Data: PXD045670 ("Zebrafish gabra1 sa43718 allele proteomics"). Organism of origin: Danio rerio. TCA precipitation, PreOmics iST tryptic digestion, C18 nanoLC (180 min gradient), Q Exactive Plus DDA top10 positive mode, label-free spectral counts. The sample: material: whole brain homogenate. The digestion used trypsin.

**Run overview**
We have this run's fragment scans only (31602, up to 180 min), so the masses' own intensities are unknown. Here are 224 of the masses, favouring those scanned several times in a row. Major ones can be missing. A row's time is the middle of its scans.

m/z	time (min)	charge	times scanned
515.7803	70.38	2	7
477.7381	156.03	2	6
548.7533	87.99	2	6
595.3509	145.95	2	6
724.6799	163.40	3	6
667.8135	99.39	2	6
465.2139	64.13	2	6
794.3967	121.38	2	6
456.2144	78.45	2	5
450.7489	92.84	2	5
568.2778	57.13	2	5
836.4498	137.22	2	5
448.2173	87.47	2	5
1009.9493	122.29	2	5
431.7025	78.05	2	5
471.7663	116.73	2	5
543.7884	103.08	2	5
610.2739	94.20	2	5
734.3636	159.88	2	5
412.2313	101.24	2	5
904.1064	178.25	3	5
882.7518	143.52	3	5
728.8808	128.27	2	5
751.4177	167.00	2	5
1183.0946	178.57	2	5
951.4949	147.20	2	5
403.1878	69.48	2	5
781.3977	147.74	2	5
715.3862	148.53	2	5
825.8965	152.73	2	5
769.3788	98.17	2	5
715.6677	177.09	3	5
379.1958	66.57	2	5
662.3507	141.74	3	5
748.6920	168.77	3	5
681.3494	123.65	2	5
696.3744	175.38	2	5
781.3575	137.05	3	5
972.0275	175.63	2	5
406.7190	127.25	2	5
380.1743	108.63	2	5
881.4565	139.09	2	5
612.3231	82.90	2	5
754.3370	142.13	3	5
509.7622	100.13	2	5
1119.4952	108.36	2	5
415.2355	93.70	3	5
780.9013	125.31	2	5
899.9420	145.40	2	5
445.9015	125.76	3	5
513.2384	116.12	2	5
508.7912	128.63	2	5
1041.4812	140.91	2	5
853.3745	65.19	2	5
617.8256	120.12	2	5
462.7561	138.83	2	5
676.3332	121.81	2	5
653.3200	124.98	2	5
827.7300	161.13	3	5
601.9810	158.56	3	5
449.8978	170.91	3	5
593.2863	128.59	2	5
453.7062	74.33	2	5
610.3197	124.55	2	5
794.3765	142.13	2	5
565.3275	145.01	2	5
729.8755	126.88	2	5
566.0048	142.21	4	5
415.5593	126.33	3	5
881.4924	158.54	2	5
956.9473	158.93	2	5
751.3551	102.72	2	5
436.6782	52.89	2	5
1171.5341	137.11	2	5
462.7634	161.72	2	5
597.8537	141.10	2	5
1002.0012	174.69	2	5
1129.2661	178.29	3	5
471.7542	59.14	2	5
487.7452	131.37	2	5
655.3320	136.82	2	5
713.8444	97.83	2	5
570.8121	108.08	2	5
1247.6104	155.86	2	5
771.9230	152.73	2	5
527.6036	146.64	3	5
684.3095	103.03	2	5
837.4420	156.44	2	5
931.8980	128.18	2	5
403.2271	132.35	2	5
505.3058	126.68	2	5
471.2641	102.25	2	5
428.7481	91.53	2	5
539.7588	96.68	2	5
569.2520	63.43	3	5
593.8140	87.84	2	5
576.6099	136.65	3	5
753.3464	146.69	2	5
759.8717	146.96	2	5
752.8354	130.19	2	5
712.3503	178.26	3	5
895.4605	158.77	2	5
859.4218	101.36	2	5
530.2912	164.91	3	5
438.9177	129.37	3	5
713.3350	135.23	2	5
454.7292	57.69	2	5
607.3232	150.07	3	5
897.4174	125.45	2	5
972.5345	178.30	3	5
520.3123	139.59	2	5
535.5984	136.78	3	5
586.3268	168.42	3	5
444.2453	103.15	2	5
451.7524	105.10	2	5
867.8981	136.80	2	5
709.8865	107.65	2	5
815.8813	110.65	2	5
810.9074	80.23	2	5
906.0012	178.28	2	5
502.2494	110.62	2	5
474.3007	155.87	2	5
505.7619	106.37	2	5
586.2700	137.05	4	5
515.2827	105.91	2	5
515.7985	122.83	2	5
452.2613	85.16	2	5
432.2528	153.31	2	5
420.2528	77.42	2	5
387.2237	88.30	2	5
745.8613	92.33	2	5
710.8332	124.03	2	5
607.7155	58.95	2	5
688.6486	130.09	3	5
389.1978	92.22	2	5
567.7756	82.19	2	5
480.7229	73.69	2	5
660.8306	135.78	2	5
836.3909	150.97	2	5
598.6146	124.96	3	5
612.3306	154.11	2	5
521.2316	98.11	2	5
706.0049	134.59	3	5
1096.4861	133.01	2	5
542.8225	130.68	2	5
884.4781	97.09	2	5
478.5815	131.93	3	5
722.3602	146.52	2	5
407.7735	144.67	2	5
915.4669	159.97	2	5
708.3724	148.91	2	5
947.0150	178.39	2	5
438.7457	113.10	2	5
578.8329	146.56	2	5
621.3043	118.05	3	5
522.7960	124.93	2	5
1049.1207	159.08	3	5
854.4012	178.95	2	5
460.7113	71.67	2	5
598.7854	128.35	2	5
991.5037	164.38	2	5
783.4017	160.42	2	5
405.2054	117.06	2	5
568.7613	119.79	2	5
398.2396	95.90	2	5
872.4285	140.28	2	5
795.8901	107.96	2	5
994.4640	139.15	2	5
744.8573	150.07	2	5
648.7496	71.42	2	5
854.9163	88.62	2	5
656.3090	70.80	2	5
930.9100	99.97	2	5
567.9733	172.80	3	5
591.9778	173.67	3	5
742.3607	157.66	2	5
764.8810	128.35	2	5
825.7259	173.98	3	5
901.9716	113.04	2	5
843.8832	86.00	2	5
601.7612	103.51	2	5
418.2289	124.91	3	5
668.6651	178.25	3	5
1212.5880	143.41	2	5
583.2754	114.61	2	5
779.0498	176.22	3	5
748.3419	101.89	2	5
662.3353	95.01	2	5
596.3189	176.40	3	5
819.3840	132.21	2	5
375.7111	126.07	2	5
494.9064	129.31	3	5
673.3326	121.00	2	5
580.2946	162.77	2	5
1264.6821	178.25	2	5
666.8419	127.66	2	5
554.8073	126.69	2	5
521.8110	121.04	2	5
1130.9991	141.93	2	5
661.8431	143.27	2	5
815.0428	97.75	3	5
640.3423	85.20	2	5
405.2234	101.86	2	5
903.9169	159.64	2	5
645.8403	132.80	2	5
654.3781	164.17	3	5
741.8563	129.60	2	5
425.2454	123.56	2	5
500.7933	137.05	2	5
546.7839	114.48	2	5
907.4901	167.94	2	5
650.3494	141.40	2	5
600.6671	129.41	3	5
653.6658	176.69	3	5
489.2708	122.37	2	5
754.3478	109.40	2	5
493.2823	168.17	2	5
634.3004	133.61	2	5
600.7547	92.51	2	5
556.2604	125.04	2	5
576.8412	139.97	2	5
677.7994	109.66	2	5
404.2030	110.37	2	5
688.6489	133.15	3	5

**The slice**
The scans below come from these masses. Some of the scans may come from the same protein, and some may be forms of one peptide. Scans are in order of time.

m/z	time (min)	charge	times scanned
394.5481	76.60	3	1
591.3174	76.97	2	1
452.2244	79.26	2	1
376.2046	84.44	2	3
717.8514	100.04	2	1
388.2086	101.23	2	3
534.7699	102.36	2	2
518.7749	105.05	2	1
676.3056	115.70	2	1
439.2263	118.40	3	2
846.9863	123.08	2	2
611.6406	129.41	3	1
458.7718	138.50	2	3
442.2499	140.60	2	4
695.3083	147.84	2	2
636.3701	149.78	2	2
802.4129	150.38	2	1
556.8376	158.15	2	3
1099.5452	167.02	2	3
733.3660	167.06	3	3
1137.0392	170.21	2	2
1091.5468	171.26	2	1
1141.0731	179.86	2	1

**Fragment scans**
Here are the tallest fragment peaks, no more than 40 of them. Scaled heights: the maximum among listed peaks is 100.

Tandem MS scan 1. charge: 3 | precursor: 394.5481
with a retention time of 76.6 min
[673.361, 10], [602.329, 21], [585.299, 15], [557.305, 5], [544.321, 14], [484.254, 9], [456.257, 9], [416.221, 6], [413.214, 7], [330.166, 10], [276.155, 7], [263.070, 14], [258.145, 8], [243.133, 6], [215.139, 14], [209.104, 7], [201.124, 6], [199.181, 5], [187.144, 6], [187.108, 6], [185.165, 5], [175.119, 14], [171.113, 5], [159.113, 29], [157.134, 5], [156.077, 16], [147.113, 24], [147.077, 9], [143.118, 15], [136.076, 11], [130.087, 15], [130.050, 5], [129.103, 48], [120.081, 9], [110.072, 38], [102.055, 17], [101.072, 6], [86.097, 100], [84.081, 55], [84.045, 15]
Matches:
  ARVEELAHEK | 0.99
Protein: Uncharacterized protein LOC321113 (neff1, Q7SZP4)
Assignments: 84.045 immonium E-H2O, 84.081 immonium K-NH3, 86.097 immonium L/I, 102.055 immonium E, 110.072 immonium H, 129.103 y1-H2O, 130.087 y1-NH3, 147.113 y1, 258.145 y2-H2O, 276.155 y2, 413.214 y3, 456.257 b4, 484.254 y4, 557.305 a5, 585.299 b5

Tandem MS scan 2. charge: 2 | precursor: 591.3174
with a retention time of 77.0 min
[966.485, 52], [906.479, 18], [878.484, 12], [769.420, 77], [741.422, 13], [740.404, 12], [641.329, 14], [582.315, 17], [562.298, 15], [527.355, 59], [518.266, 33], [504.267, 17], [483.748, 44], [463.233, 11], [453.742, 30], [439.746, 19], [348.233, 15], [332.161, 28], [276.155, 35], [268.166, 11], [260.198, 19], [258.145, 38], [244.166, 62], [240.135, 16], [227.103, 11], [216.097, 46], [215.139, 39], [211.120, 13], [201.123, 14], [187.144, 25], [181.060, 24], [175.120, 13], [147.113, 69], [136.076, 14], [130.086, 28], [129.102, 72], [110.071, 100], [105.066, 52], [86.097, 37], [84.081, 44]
Matches:
  ARVEELAHEK | 0.90
Protein: Uncharacterized protein LOC321113 (neff1, Q7SZP4)
Assignments: 84.081 immonium K-NH3, 86.097 immonium L/I, 110.071 immonium H, 129.102 y1-H2O, 130.086 y1-NH3, 147.113 y1, 211.120 b2-NH3, 258.145 y2-H2O, 276.155 y2, 453.742 b8++, 518.266 b9++, 582.315 precursor-H2O++, 741.422 a7, 769.420 b7, 878.484 a8, 906.479 b8

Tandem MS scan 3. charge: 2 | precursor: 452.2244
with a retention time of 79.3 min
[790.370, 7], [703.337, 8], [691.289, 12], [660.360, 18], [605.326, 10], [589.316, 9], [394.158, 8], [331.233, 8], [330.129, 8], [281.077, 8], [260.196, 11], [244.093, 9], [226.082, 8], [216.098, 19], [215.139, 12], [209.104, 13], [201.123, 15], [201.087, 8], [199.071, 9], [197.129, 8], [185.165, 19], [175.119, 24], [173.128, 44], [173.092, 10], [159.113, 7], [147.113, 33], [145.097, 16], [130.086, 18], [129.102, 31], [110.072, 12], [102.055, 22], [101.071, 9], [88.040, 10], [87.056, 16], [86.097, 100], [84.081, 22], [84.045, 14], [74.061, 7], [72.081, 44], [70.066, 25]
Matches:
  NEAEEAIK | 0.99
Protein: ELAV-like protein (elavl3, A0A8M3AYA7)
Assignments: 84.045 immonium E-H2O, 84.081 immonium K-NH3, 86.097 immonium L/I, 87.056 a1, 102.055 immonium E, 129.102 y1-H2O, 130.086 y1-NH3, 147.113 y1, 216.098 a2, 226.082 b2-H2O, 244.093 b2, 260.196 y2, 330.129 int. EAE, 331.233 y3, 589.316 y5, 660.360 y6

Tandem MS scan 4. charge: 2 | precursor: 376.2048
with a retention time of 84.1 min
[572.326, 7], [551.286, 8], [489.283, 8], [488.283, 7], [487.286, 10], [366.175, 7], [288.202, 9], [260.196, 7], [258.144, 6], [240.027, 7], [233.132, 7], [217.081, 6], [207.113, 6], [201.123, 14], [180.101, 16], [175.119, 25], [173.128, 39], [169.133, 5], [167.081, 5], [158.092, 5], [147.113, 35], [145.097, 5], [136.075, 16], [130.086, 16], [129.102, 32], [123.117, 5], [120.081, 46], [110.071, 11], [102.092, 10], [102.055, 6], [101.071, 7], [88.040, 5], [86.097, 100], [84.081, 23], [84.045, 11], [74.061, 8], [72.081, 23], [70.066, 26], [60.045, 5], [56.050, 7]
Matches:
  SIVGM[Oxidation]TK | 0.40
  SIM[Oxidation]GTVK | 0.10
  SLGLM[Oxidation]SK | 0.10
Different peptides fit this precursor.
Assignments for the first candidate: 60.045 a1, 72.081 immonium V, 74.061 immonium T, 84.081 immonium K-NH3, 86.097 immonium L/I, 129.102 y1-H2O, 130.086 y1-NH3, 147.113 y1, 173.128 a2, 201.123 b2, 487.286 y5-CH4SO, 551.286 y5

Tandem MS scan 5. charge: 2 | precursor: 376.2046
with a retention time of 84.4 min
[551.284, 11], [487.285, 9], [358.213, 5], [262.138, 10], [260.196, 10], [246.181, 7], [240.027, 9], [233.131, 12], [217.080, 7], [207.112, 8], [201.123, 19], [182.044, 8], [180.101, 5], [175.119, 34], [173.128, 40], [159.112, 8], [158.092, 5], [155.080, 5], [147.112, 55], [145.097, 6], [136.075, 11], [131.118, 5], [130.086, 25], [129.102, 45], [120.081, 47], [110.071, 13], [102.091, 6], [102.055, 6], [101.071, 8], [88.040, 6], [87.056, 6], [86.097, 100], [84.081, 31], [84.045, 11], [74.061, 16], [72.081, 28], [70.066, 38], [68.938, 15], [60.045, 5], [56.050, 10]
Matches:
  SIM[Oxidation]GTVK | 0.50
  SIVGM[Oxidation]TK | 0.10
Different peptides fit this precursor.
Assignments for the first candidate: 60.045 a1, 72.081 immonium V, 74.061 immonium T, 84.081 immonium K-NH3, 86.097 immonium L/I, 129.102 y1-H2O, 130.086 y1-NH3, 147.112 y1, 173.128 a2, 201.123 b2, 246.181 y2, 487.285 y5-CH4SO, 551.284 y5

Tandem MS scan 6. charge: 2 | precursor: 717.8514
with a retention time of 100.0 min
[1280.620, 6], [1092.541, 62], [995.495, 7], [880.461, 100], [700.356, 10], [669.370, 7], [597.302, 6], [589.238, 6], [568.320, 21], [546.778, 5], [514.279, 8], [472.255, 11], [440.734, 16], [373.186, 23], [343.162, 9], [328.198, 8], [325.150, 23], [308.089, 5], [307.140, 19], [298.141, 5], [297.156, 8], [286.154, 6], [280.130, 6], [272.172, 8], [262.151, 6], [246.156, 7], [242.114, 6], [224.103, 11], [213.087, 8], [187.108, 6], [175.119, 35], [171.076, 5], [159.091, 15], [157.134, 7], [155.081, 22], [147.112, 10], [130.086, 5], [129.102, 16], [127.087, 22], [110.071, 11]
Matches:
  GPSTPDPNTPAGAPR | 0.99
Protein: Putative lipid scramblase CLPTM1 (clptm1, Q6DEL2)
Assignments: 127.087 a2, 155.081 b2, 175.119 y1, 213.087 int. PD, 224.103 b3-H2O, 242.114 b3, 272.172 y2, 297.156 int. PAGA, 325.150 b4-H2O, 343.162 b4, 440.734 y9++, 546.778 y11++, 568.320 y6, 597.302 y12++, 669.370 y7, 880.461 y9, 995.495 y10, 1092.541 y11, 1280.620 y13

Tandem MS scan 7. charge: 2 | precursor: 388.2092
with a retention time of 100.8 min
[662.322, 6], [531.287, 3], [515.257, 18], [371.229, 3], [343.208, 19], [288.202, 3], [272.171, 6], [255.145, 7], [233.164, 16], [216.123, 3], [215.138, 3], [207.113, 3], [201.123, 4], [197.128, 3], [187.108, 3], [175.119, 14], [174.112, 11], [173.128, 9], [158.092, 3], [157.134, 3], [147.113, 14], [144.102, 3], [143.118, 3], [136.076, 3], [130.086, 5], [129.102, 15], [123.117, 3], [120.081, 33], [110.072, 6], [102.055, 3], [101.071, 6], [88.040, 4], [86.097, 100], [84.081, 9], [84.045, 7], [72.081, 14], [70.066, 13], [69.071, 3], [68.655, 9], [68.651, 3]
Matches:
  IFGDAPR | 0.98
Protein: Uncharacterized protein LOC321113 (neff1, Q7SZP4)
Assignments: 70.066 immonium P, 86.097 immonium L/I, 88.040 immonium D, 120.081 immonium F, 158.092 y1-NH3, 175.119 y1, 233.164 a2, 255.145 y2-NH3, 272.171 y2, 343.208 y3, 515.257 y5, 662.322 y6

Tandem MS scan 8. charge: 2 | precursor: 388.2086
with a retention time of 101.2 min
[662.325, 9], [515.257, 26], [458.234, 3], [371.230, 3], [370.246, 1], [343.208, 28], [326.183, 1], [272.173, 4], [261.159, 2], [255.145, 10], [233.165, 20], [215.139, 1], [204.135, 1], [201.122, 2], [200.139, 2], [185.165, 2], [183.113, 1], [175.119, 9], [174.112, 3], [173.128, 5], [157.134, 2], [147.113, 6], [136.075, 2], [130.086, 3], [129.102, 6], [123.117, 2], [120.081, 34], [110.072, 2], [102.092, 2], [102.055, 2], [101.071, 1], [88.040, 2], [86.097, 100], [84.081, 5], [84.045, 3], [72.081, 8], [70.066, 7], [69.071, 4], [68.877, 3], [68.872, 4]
Same precursor as scan 7 and at about the same time. Recurring here: that scan's y1, y2, y3, y5 and y6.
Matches:
  IFGDAPR | 0.98
Protein: Uncharacterized protein LOC321113 (neff1, Q7SZP4)
Assignments: 70.066 immonium P, 86.097 immonium L/I, 88.040 immonium D, 120.081 immonium F, 175.119 y1, 233.165 a2, 255.145 y2-NH3, 261.159 b2, 272.173 y2, 326.183 y3-NH3, 343.208 y3, 458.234 y4, 515.257 y5, 662.325 y6

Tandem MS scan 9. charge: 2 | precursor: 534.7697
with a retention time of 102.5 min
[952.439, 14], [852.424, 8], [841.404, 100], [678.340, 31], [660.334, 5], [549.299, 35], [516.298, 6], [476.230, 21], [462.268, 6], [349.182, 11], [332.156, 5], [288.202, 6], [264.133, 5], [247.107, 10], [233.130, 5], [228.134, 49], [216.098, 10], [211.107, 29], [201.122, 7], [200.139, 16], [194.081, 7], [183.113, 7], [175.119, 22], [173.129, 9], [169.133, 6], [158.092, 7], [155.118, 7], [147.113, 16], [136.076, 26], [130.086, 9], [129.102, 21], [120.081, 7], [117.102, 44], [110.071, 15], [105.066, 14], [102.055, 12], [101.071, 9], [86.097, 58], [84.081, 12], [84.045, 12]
Matches:
  VQYESLSSR | 0.99
Protein: Uncharacterized protein LOC321113 (neff1, Q7SZP4)
Assignments: 84.045 immonium E-H2O, 86.097 immonium L/I, 101.071 immonium Q, 102.055 immonium E, 136.076 immonium Y, 158.092 y1-NH3, 173.129 int. SL-CO, 175.119 y1, 183.113 int. SL-H2O, 200.139 a2, 201.122 int. SL, 211.107 b2-NH3, 228.134 b2, 332.156 y3-NH3, 349.182 y3, 462.268 y4, 476.230 y8-H2O++, 549.299 y5, 660.334 y6-H2O, 678.340 y6, 841.404 y7, 952.439 y8-NH3

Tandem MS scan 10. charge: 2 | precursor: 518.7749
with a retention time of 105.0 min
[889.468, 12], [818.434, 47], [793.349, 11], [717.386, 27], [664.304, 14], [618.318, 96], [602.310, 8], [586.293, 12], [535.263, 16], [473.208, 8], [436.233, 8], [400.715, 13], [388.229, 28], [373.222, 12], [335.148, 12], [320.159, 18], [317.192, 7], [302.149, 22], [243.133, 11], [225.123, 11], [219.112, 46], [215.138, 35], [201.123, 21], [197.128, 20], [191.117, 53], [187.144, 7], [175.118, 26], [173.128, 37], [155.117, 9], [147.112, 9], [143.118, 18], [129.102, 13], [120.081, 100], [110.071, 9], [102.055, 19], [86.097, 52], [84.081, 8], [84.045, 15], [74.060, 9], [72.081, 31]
Matches:
  FATVTEAAAR | 0.99
Protein: Uncharacterized protein LOC321113 (neff1, Q7SZP4)
Assignments: 72.081 immonium V, 74.060 immonium T, 84.045 immonium E-H2O, 102.055 immonium E, 120.081 immonium F, 173.128 int. TV-CO, 175.118 y1, 191.117 a2, 201.123 int. TV, 219.112 b2, 302.149 b3-H2O, 317.192 y3, 320.159 b3, 388.229 y4, 400.715 y8-H2O++, 436.233 y9-H2O++, 618.318 y6, 717.386 y7, 818.434 y8, 889.468 y9

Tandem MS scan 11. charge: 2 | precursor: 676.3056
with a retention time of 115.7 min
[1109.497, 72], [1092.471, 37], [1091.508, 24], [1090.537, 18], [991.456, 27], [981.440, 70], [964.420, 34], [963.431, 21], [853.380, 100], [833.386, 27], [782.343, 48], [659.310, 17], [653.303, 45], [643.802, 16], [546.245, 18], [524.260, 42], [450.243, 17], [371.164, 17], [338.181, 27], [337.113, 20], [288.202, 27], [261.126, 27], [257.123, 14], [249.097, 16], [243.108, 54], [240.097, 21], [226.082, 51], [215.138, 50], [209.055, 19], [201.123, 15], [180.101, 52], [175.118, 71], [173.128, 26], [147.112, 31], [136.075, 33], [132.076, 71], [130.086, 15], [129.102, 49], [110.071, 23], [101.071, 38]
Matches:
  NQQQAEEWYR | 0.99
Protein: Uncharacterized protein LOC321113 (neff1, Q7SZP4)
Assignments: 101.071 immonium Q, 136.075 immonium Y, 175.118 y1, 226.082 b2-NH3, 243.108 b2, 257.123 int. QQ, 338.181 y2, 371.164 b3, 524.260 y3, 546.245 y8-H2O++, 653.303 y4, 782.343 y5, 853.380 y6, 963.431 y7-H2O, 964.420 y7-NH3, 981.440 y7, 1092.471 y8-NH3, 1109.497 y8

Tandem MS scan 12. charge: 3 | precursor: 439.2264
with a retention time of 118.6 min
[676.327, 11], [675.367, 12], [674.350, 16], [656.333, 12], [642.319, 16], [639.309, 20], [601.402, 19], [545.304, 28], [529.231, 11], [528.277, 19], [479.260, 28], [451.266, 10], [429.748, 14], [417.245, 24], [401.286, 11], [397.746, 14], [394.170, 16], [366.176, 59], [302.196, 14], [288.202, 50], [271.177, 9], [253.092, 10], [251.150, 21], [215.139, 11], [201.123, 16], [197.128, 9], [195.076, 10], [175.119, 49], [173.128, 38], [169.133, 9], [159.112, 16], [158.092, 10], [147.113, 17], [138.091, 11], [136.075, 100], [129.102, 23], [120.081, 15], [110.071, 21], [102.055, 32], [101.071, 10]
Matches:
  LHDLYEQEIR | 0.99
Protein: Uncharacterized protein LOC321113 (neff1, Q7SZP4)
Assignments: 101.071 immonium Q, 102.055 immonium E, 110.071 immonium H, 136.075 immonium Y, 158.092 y1-NH3, 175.119 y1, 251.150 b2, 253.092 int. HD, 271.177 y2-NH3, 288.202 y2, 366.176 b3, 417.245 y3, 451.266 a4, 479.260 b4, 528.277 y4-NH3, 545.304 y4, 642.319 b5, 656.333 y5-H2O, 674.350 y5

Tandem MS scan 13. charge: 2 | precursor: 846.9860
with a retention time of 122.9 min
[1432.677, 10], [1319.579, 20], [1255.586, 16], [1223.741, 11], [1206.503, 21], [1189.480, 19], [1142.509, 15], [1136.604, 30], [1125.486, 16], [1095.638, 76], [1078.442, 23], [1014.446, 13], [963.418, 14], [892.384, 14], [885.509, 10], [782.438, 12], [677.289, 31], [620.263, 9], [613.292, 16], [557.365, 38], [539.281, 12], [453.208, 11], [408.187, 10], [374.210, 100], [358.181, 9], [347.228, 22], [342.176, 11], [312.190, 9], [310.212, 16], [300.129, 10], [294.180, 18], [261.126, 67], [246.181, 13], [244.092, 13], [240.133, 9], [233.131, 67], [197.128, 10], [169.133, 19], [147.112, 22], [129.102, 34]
Matches:
  GLNGQKPLGAAEPITVK | 0.99
Protein: ELAV-like protein (elavl3, A0A8M3AYA7)
Assignments: 129.102 y1-H2O, 147.112 y1, 246.181 y2, 294.180 int. PIT-H2O, 300.129 int. NGQ, 312.190 int. PIT, 342.176 b4, 347.228 y3, 453.208 b5-NH3, 539.281 int. PLGAAE, 557.365 y5, 885.509 y9, 1095.638 y11, 1136.604 b12, 1223.741 y12

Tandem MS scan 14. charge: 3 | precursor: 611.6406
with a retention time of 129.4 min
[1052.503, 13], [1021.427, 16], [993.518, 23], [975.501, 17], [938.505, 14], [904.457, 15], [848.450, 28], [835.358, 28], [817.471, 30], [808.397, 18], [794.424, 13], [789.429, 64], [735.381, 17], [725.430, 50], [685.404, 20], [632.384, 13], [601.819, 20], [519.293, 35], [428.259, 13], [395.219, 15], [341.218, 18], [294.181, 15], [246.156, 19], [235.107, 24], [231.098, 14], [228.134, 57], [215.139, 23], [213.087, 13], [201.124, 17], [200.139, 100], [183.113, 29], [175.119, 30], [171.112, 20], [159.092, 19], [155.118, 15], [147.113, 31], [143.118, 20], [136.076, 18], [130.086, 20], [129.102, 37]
Matches:
  NLLTGETEADPEM[Oxidation]IKR | 0.90
Protein: Putative lipid scramblase CLPTM1 (clptm1, Q6DEL2)
Assignments: 175.119 y1, 200.139 a2, 228.134 b2, 341.218 b3, 395.219 y6++, 725.430 y6-CH4SO, 789.429 y6, 904.457 y7, 975.501 y8

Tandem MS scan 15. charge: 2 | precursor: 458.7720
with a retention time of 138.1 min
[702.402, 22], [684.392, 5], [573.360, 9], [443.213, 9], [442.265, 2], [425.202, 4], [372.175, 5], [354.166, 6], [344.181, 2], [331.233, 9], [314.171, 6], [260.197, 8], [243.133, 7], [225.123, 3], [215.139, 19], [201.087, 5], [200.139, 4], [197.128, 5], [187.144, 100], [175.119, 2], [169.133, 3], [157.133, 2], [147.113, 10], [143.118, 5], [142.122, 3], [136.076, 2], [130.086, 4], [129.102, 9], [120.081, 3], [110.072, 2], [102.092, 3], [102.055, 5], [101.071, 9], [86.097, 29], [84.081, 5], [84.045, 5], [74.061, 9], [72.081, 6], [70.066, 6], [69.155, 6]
Matches:
  TLEIEALK | 0.99
Protein: Uncharacterized protein LOC321113 (neff1, Q7SZP4)
Assignments: 74.061 a1, 84.045 immonium E-H2O, 84.081 immonium K-NH3, 86.097 immonium L/I, 102.055 immonium E, 129.102 y1-H2O, 130.086 y1-NH3, 147.113 y1, 187.144 a2, 197.128 b2-H2O, 201.087 int. EA, 215.139 b2, 225.123 int. LE-H2O, 243.133 int. LE, 260.197 y2, 314.171 int. IEA, 331.233 y3, 344.181 b3, 354.166 int. EIE-H2O, 372.175 int. EIE, 442.265 y4-H2O, 443.213 int. EIEA, 573.360 y5, 684.392 y6-H2O, 702.402 y6

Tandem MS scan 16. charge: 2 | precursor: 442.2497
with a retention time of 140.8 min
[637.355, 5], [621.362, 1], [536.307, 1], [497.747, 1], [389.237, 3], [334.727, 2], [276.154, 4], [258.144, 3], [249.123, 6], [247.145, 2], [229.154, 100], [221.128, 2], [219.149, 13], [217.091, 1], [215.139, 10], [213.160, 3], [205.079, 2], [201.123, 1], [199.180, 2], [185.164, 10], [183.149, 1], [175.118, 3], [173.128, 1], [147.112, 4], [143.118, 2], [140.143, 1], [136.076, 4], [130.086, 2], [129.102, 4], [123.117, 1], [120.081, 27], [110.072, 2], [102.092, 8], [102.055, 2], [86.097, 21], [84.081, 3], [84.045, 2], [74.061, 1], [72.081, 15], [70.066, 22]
Matches:
  FVTFIEK | 0.99
Protein: Uncharacterized protein LOC321113 (neff1, Q7SZP4)
Assignments: 72.081 immonium V, 74.061 immonium T, 84.045 immonium E-H2O, 84.081 immonium K-NH3, 86.097 immonium L/I, 102.055 immonium E, 120.081 immonium F, 129.102 y1-H2O, 130.086 y1-NH3, 147.112 y1, 219.149 a2, 247.145 b2, 258.144 y2-H2O, 276.154 y2, 389.237 y3, 536.307 y4, 637.355 y5

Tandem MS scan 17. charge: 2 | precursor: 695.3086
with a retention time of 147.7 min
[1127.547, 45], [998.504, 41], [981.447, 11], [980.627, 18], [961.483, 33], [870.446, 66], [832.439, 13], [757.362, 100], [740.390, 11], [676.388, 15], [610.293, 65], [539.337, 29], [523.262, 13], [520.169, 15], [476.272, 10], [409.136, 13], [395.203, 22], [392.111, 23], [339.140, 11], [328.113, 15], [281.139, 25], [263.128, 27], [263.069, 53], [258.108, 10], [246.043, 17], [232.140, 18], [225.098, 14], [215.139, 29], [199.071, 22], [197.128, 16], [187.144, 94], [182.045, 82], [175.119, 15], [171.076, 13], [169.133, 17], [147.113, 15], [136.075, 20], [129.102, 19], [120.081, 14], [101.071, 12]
Matches:
  DM[Oxidation]EQLFSQYGR | 0.99
Protein: ELAV-like protein (elavl3, A0A8M3AYA7)
Assignments: 101.071 immonium Q, 120.081 immonium F, 136.075 immonium Y, 175.119 y1, 199.071 b2-CH4SO, 232.140 y2, 258.108 int. EQ, 263.069 b2, 328.113 b3-CH4SO, 392.111 b3, 395.203 y3, 520.169 b4, 523.262 y4, 610.293 y5, 757.362 y6, 870.446 y7, 998.504 y8, 1127.547 y9

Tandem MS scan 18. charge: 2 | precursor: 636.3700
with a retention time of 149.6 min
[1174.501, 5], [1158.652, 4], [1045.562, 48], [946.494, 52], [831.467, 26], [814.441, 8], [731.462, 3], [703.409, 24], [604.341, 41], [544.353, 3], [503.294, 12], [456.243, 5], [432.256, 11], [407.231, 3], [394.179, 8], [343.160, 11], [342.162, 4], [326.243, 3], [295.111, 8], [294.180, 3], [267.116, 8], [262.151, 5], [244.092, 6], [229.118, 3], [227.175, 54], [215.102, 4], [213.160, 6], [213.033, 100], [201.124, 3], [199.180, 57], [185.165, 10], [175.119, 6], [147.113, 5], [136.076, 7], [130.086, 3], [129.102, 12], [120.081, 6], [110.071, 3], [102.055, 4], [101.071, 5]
Matches:
  ILVDQVTAGISR | 0.99
Protein: ELAV-like protein (elavl3, A0A8M3AYA7)
Assignments: 101.071 immonium Q, 175.119 y1, 185.165 int. LV-CO, 199.180 a2, 201.124 int. VT, 213.160 int. LV, 215.102 int. VD, 227.175 b2, 244.092 int. DQ, 262.151 y2, 326.243 b3, 343.160 int. VDQ, 407.231 y8-H2O++, 432.256 y4, 456.243 int. LVDQ, 503.294 y5, 604.341 y6, 703.409 y7, 814.441 y8-NH3, 831.467 y8, 946.494 y9, 1045.562 y10, 1158.652 y11

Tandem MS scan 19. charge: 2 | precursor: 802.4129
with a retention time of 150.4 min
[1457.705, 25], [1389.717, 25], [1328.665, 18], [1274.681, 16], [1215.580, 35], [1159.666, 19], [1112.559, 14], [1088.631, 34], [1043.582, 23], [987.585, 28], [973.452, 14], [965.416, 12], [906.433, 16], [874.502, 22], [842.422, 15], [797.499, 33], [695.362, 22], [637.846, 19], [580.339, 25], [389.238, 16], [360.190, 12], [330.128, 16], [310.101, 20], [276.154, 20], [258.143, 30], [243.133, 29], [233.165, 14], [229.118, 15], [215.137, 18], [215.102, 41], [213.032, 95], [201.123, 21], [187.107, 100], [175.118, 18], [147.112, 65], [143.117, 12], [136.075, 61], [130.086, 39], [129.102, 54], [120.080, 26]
Matches:
  DVDDATLSRLELEK | 0.99
Protein: Uncharacterized protein LOC321113 (neff1, Q7SZP4)
Assignments: 129.102 y1-H2O, 130.086 y1-NH3, 147.112 y1, 187.107 a2, 201.123 int. LS, 215.102 b2, 215.137 int. TL, 243.133 int. LE, 258.143 y2-H2O, 276.154 y2, 330.128 b3, 389.238 y3, 580.339 y10++, 637.846 y11++, 695.362 y12++, 874.502 y7, 973.452 b9, 987.585 y8, 1088.631 y9, 1159.666 y10, 1215.580 b11, 1274.681 y11, 1328.665 b12, 1389.717 y12, 1457.705 b13

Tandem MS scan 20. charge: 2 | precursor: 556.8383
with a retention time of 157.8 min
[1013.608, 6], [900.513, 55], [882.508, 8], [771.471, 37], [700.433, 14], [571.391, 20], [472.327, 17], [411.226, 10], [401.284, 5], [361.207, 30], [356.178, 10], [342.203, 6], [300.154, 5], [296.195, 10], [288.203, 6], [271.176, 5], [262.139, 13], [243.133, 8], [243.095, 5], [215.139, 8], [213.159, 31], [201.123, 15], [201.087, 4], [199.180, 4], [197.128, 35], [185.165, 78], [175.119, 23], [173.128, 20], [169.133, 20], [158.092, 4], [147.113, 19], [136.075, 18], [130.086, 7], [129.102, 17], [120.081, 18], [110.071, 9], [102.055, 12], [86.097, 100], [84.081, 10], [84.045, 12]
Matches:
  VLEAEVALLR | 0.99
Protein: Uncharacterized protein LOC321113 (neff1, Q7SZP4)
Assignments: 84.045 immonium E-H2O, 86.097 immonium L/I, 102.055 immonium E, 158.092 y1-NH3, 175.119 y1, 185.165 a2, 201.087 int. EA, 213.159 b2, 215.139 int. LE-CO, 243.133 int. LE, 271.176 y2-NH3, 288.203 y2, 300.154 int. AEV, 342.203 b3, 401.284 y3, 472.327 y4, 571.391 y5, 700.433 y6, 771.471 y7, 882.508 y8-H2O, 900.513 y8

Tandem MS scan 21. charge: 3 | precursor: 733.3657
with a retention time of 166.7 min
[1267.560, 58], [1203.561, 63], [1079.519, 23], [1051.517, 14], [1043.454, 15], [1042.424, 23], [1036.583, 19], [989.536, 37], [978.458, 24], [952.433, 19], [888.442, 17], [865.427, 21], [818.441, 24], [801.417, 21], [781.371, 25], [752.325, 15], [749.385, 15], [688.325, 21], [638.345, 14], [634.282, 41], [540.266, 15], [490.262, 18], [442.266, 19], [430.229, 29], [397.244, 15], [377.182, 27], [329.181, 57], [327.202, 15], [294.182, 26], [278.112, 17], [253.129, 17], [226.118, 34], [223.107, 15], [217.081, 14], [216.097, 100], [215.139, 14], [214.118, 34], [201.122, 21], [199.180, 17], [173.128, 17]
Matches:
  TNLIVNYLPQNM[Oxidation]TQEEFK | 0.90
Protein: ELAV-like protein (elavl3, A0A8M3AYA7)
Assignments: 216.097 b2, 294.182 y2, 327.202 int. IVN, 329.181 b3, 377.182 int. VNY, 442.266 b4, 490.262 int. IVNY, 634.282 y10++, 638.345 b6-NH3, 781.371 y6, 801.417 b7-NH3, 818.441 b7, 978.458 y8-CH4SO, 1203.561 y10-CH4SO, 1267.560 y10

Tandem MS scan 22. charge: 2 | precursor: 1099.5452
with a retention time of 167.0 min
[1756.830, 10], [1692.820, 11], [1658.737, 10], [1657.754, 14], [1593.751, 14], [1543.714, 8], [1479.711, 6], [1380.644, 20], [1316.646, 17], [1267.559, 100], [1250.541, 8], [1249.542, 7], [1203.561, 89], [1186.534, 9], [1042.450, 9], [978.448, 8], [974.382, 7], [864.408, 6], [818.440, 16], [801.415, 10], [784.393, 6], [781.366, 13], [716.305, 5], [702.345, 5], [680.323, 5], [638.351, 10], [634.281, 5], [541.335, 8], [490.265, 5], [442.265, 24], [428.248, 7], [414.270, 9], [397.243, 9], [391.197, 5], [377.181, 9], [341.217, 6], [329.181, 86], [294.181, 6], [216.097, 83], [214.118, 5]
The same neutral mass as scan 21, at another charge and at about the same time. Shared peaks include that scan's b2, b3, b4, b7, y2, y6, y10 and y10++.
Matches:
  TNLIVNYLPQNM[Oxidation]TQEEFK | 0.99
Protein: ELAV-like protein (elavl3, A0A8M3AYA7)
Assignments: 214.118 int. VN, 216.097 b2, 294.181 y2, 329.181 b3, 341.217 int. NLI, 377.181 int. VNY, 391.197 int. NYL, 414.270 a4, 442.265 b4, 490.265 int. IVNY, 541.335 b5, 634.281 y10++, 638.351 b6-NH3, 680.323 y5, 716.305 int. PQNM[Oxidation]TQ, 781.366 y6, 801.415 b7-NH3, 818.440 b7, 864.408 y7-CH4SO, 978.448 y8-CH4SO, 1042.450 y8, 1203.561 y10-CH4SO, 1249.542 y10-H2O, 1250.541 y10-NH3, 1267.559 y10, 1316.646 y11-CH4SO, 1380.644 y11, 1479.711 y12-CH4SO, 1543.714 y12, 1593.751 y13-CH4SO, 1657.754 y13, 1692.820 y14-CH4SO, 1756.830 y14

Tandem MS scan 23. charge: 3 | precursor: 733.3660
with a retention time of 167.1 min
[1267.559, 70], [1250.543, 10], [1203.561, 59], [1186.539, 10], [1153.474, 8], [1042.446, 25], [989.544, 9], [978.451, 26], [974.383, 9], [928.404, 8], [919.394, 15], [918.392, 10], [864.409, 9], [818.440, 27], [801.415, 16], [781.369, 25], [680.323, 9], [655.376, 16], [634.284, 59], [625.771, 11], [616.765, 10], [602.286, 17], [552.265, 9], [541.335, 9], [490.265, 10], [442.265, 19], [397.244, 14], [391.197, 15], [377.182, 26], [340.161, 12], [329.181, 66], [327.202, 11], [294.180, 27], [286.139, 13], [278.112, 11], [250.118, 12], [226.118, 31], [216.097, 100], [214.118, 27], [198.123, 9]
Same neutral mass as scan 22, at another charge and at about the same time. Shared peaks include scan 22's b5, b7, y2, y5, y6, y8, y10 and y10++.
Matches:
  TNLIVNYLPQNM[Oxidation]TQEEFK | 0.99
Protein: ELAV-like protein (elavl3, A0A8M3AYA7)
Assignments: 198.123 int. PQ-CO, 214.118 int. VN, 216.097 b2, 226.118 int. PQ, 250.118 int. NY-CO, 278.112 int. NY, 294.180 y2, 327.202 int. IVN, 329.181 b3, 340.161 int. PQN, 377.182 int. VNY, 391.197 int. NYL, 442.265 b4, 490.265 int. IVNY, 541.335 b5, 552.265 y4, 602.286 y10-CH4SO++, 625.771 y10-NH3++, 634.284 y10++, 655.376 b6, 680.323 y5, 781.369 y6, 801.415 b7-NH3, 818.440 b7, 864.409 y7-CH4SO, 928.404 y7, 978.451 y8-CH4SO, 1042.446 y8, 1153.474 y9-NH3, 1203.561 y10-CH4SO, 1250.543 y10-NH3, 1267.559 y10

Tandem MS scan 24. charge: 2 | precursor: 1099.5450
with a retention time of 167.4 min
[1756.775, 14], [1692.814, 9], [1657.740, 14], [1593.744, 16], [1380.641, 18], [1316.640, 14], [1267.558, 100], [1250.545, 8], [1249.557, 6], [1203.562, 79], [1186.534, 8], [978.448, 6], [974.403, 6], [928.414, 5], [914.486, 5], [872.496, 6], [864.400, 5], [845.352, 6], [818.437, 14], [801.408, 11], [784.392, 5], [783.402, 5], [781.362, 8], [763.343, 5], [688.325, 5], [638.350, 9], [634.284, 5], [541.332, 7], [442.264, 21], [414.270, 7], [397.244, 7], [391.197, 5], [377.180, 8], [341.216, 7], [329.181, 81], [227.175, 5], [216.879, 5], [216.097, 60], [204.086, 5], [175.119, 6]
Same neutral mass as scan 21, at another charge. The peaks in common include that scan's b2, b3, b4, b7, y10 and y10++.
Matches:
  TNLIVNYLPQNM[Oxidation]TQEEFK | 0.90
Protein: ELAV-like protein (elavl3, A0A8M3AYA7)
Assignments: 216.097 b2, 227.175 int. LI, 329.181 b3, 341.216 int. NLI, 377.180 int. VNY, 391.197 int. NYL, 414.270 a4, 442.264 b4, 541.332 b5, 634.284 y10++, 638.350 b6-NH3, 763.343 y12-H2O++, 801.408 b7-NH3, 818.437 b7, 978.448 y8-CH4SO, 1203.562 y10-CH4SO, 1249.557 y10-H2O, 1267.558 y10, 1316.640 y11-CH4SO, 1380.641 y11, 1593.744 y13-CH4SO, 1657.740 y13, 1692.814 y14-CH4SO

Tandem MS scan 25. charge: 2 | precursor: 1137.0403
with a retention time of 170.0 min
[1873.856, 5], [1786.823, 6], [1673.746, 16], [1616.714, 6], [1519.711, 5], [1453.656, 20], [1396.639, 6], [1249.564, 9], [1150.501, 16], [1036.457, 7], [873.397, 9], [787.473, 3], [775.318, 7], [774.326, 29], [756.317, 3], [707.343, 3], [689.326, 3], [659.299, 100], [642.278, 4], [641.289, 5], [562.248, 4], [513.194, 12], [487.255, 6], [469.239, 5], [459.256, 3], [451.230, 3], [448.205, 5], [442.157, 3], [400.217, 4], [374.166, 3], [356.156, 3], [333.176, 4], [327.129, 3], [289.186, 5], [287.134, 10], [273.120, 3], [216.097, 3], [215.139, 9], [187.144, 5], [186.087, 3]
Matches:
  ITGQSLGYGFVNYVDPNDADK | 0.99
Protein: ELAV-like protein (elavl3, A0A8M3AYA7)
Assignments: 186.087 int. GQ, 187.144 a2, 215.139 b2, 216.097 int. QS, 273.120 int. GQS, 287.134 int. TGQ, 327.129 int. DPN, 333.176 y3, 374.166 int. TGQS, 400.217 b4, 442.157 int. DPND, 448.205 y4, 459.256 a5, 469.239 b5-H2O, 487.255 b5, 513.194 int. PNDAD, 562.248 y5, 641.289 y6-H2O, 642.278 y6-NH3, 659.299 y6, 756.317 y7-H2O, 774.326 y7, 873.397 y8, 1036.457 y9, 1150.501 y10, 1249.564 y11, 1396.639 y12, 1453.656 y13, 1616.714 y14, 1673.746 y15, 1786.823 y16, 1873.856 y17

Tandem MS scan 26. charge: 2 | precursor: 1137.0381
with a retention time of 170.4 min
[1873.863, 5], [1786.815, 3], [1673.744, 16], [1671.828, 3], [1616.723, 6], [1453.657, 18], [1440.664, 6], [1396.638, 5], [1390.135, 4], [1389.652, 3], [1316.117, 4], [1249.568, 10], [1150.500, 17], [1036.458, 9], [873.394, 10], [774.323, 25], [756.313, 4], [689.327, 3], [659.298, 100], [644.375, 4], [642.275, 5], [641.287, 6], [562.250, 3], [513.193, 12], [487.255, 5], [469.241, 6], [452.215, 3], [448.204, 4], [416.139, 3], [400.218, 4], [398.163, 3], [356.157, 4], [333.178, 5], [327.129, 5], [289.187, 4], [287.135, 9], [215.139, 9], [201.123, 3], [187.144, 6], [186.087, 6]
Same precursor as scan 25 and at about the same time. The peaks in common include that scan's y10, y11, y12, y13, y14, y15, y16 and y17.
Matches:
  ITGQSLGYGFVNYVDPNDADK | 0.99
Protein: ELAV-like protein (elavl3, A0A8M3AYA7)
Assignments: 186.087 int. GQ, 187.144 a2, 201.123 int. SL, 215.139 b2, 287.135 int. TGQ, 327.129 int. DPN, 333.178 y3, 400.218 b4, 416.139 int. NDAD, 448.204 y4, 469.241 b5-H2O, 487.255 b5, 513.193 int. PNDAD, 562.250 y5, 641.287 y6-H2O, 642.275 y6-NH3, 659.298 y6, 756.313 y7-H2O, 774.323 y7, 873.394 y8, 1036.458 y9, 1150.500 y10, 1249.568 y11, 1396.638 y12, 1453.657 y13, 1616.723 y14, 1673.744 y15, 1786.815 y16, 1873.863 y17

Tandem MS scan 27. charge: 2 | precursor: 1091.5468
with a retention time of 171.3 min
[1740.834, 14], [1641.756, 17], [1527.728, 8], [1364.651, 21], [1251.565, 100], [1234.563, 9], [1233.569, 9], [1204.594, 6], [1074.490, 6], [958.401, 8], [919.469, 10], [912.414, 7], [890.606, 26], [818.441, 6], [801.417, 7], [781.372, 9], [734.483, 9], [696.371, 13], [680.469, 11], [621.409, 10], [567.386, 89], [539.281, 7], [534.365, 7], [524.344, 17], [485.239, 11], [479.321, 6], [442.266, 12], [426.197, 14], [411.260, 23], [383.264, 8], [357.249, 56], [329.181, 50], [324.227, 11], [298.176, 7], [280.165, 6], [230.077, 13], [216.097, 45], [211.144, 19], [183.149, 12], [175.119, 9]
Compared with scan 21, this peptide measures about 16.00 Da lighter. Shared peaks include that scan's b2, b3, b4, b7 and y6. Shifted by that mass: that scan's y10 to 1251.565.
Matches:
  TNLIVNYLPQNMTQEEFK | 0.99
Protein: ELAV-like protein (elavl3, A0A8M3AYA7)
Assignments: 183.149 int. LP-CO, 211.144 int. LP, 216.097 b2, 329.181 b3, 442.266 b4, 781.372 y6, 801.417 b7-NH3, 818.441 b7, 912.414 y7, 1251.565 y10, 1364.651 y11, 1641.756 y13, 1740.834 y14

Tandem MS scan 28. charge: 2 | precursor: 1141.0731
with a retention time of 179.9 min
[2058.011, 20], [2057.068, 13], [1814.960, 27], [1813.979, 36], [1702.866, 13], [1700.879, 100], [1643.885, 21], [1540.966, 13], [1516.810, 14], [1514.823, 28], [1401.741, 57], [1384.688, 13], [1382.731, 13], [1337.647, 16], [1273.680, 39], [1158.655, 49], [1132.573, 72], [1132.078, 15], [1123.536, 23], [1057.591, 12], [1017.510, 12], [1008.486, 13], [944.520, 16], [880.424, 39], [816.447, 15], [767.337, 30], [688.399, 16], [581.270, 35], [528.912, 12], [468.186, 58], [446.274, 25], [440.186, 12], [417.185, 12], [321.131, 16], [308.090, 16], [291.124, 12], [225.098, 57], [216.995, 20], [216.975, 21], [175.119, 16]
Matches:
  HSNEIGELQDTIQQLESALR | 0.99
Protein: Uncharacterized protein LOC321113 (neff1, Q7SZP4)
Assignments: 175.119 y1, 225.098 b2, 321.131 b3-H2O, 446.274 y4, 468.186 b4, 581.270 b5, 688.399 y6, 767.337 b7, 816.447 y7, 880.424 b8, 944.520 y8, 1008.486 b9, 1057.591 y9, 1132.078 precursor-H2O++, 1132.573 precursor-NH3++, 1158.655 y10, 1273.680 y11, 1337.647 b12, 1384.688 y12-NH3, 1401.741 y12, 1514.823 y13, 1643.885 y14, 1700.879 y15, 1813.979 y16, 2057.068 y18

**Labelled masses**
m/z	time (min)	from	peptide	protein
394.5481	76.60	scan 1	ARVEELAHEK	neff1
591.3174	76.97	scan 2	ARVEELAHEK	neff1
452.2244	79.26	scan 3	NEAEEAIK	elavl3
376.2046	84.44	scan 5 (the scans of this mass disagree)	SIM[Oxidation]GTVK (only a guess)	-
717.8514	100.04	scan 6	GPSTPDPNTPAGAPR	clptm1
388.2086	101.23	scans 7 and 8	IFGDAPR	neff1
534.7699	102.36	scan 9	VQYESLSSR	neff1
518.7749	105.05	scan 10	FATVTEAAAR	neff1
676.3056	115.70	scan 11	NQQQAEEWYR	neff1
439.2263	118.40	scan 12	LHDLYEQEIR	neff1
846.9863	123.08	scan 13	GLNGQKPLGAAEPITVK	elavl3
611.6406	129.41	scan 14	NLLTGETEADPEM[Oxidation]IKR	clptm1
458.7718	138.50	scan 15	TLEIEALK	neff1
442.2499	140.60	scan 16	FVTFIEK	neff1
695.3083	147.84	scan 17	DM[Oxidation]EQLFSQYGR	elavl3
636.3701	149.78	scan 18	ILVDQVTAGISR	elavl3
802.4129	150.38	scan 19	DVDDATLSRLELEK	neff1
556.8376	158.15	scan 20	VLEAEVALLR	neff1
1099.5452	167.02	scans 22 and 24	TNLIVNYLPQNM[Oxidation]TQEEFK	elavl3
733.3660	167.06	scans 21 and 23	TNLIVNYLPQNM[Oxidation]TQEEFK	elavl3
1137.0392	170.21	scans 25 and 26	ITGQSLGYGFVNYVDPNDADK	elavl3
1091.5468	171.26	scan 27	TNLIVNYLPQNMTQEEFK	elavl3
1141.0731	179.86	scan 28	HSNEIGELQDTIQQLESALR	neff1

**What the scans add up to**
- Scans 1, 2, 7, 8, 9, 10, 11, 12, 15, 16, 19, 20 and 28: 11 peptides of Uncharacterized protein LOC321113 (neff1, Q7SZP4). These scans cover residues 16-22, 107-113, 123-132, 141-150, 154-163, 204-217, 269-287, 290-299, 322-329 and 346-365 of its 562 residues.
- Scans 3, 13, 17, 18, 21, 22, 23, 24, 25, 26 and 27: 6 peptides of ELAV-like protein (elavl3, A0A8M3AYA7). These scans cover residues 38-55, 74-94, 139-149, 155-166 and 177-201 of its 366 residues.
- Scans 6 and 14: 2 peptides of Putative lipid scramblase CLPTM1 (clptm1, Q6DEL2). These scans cover residues 74-88 and 208-223 of its 631 residues.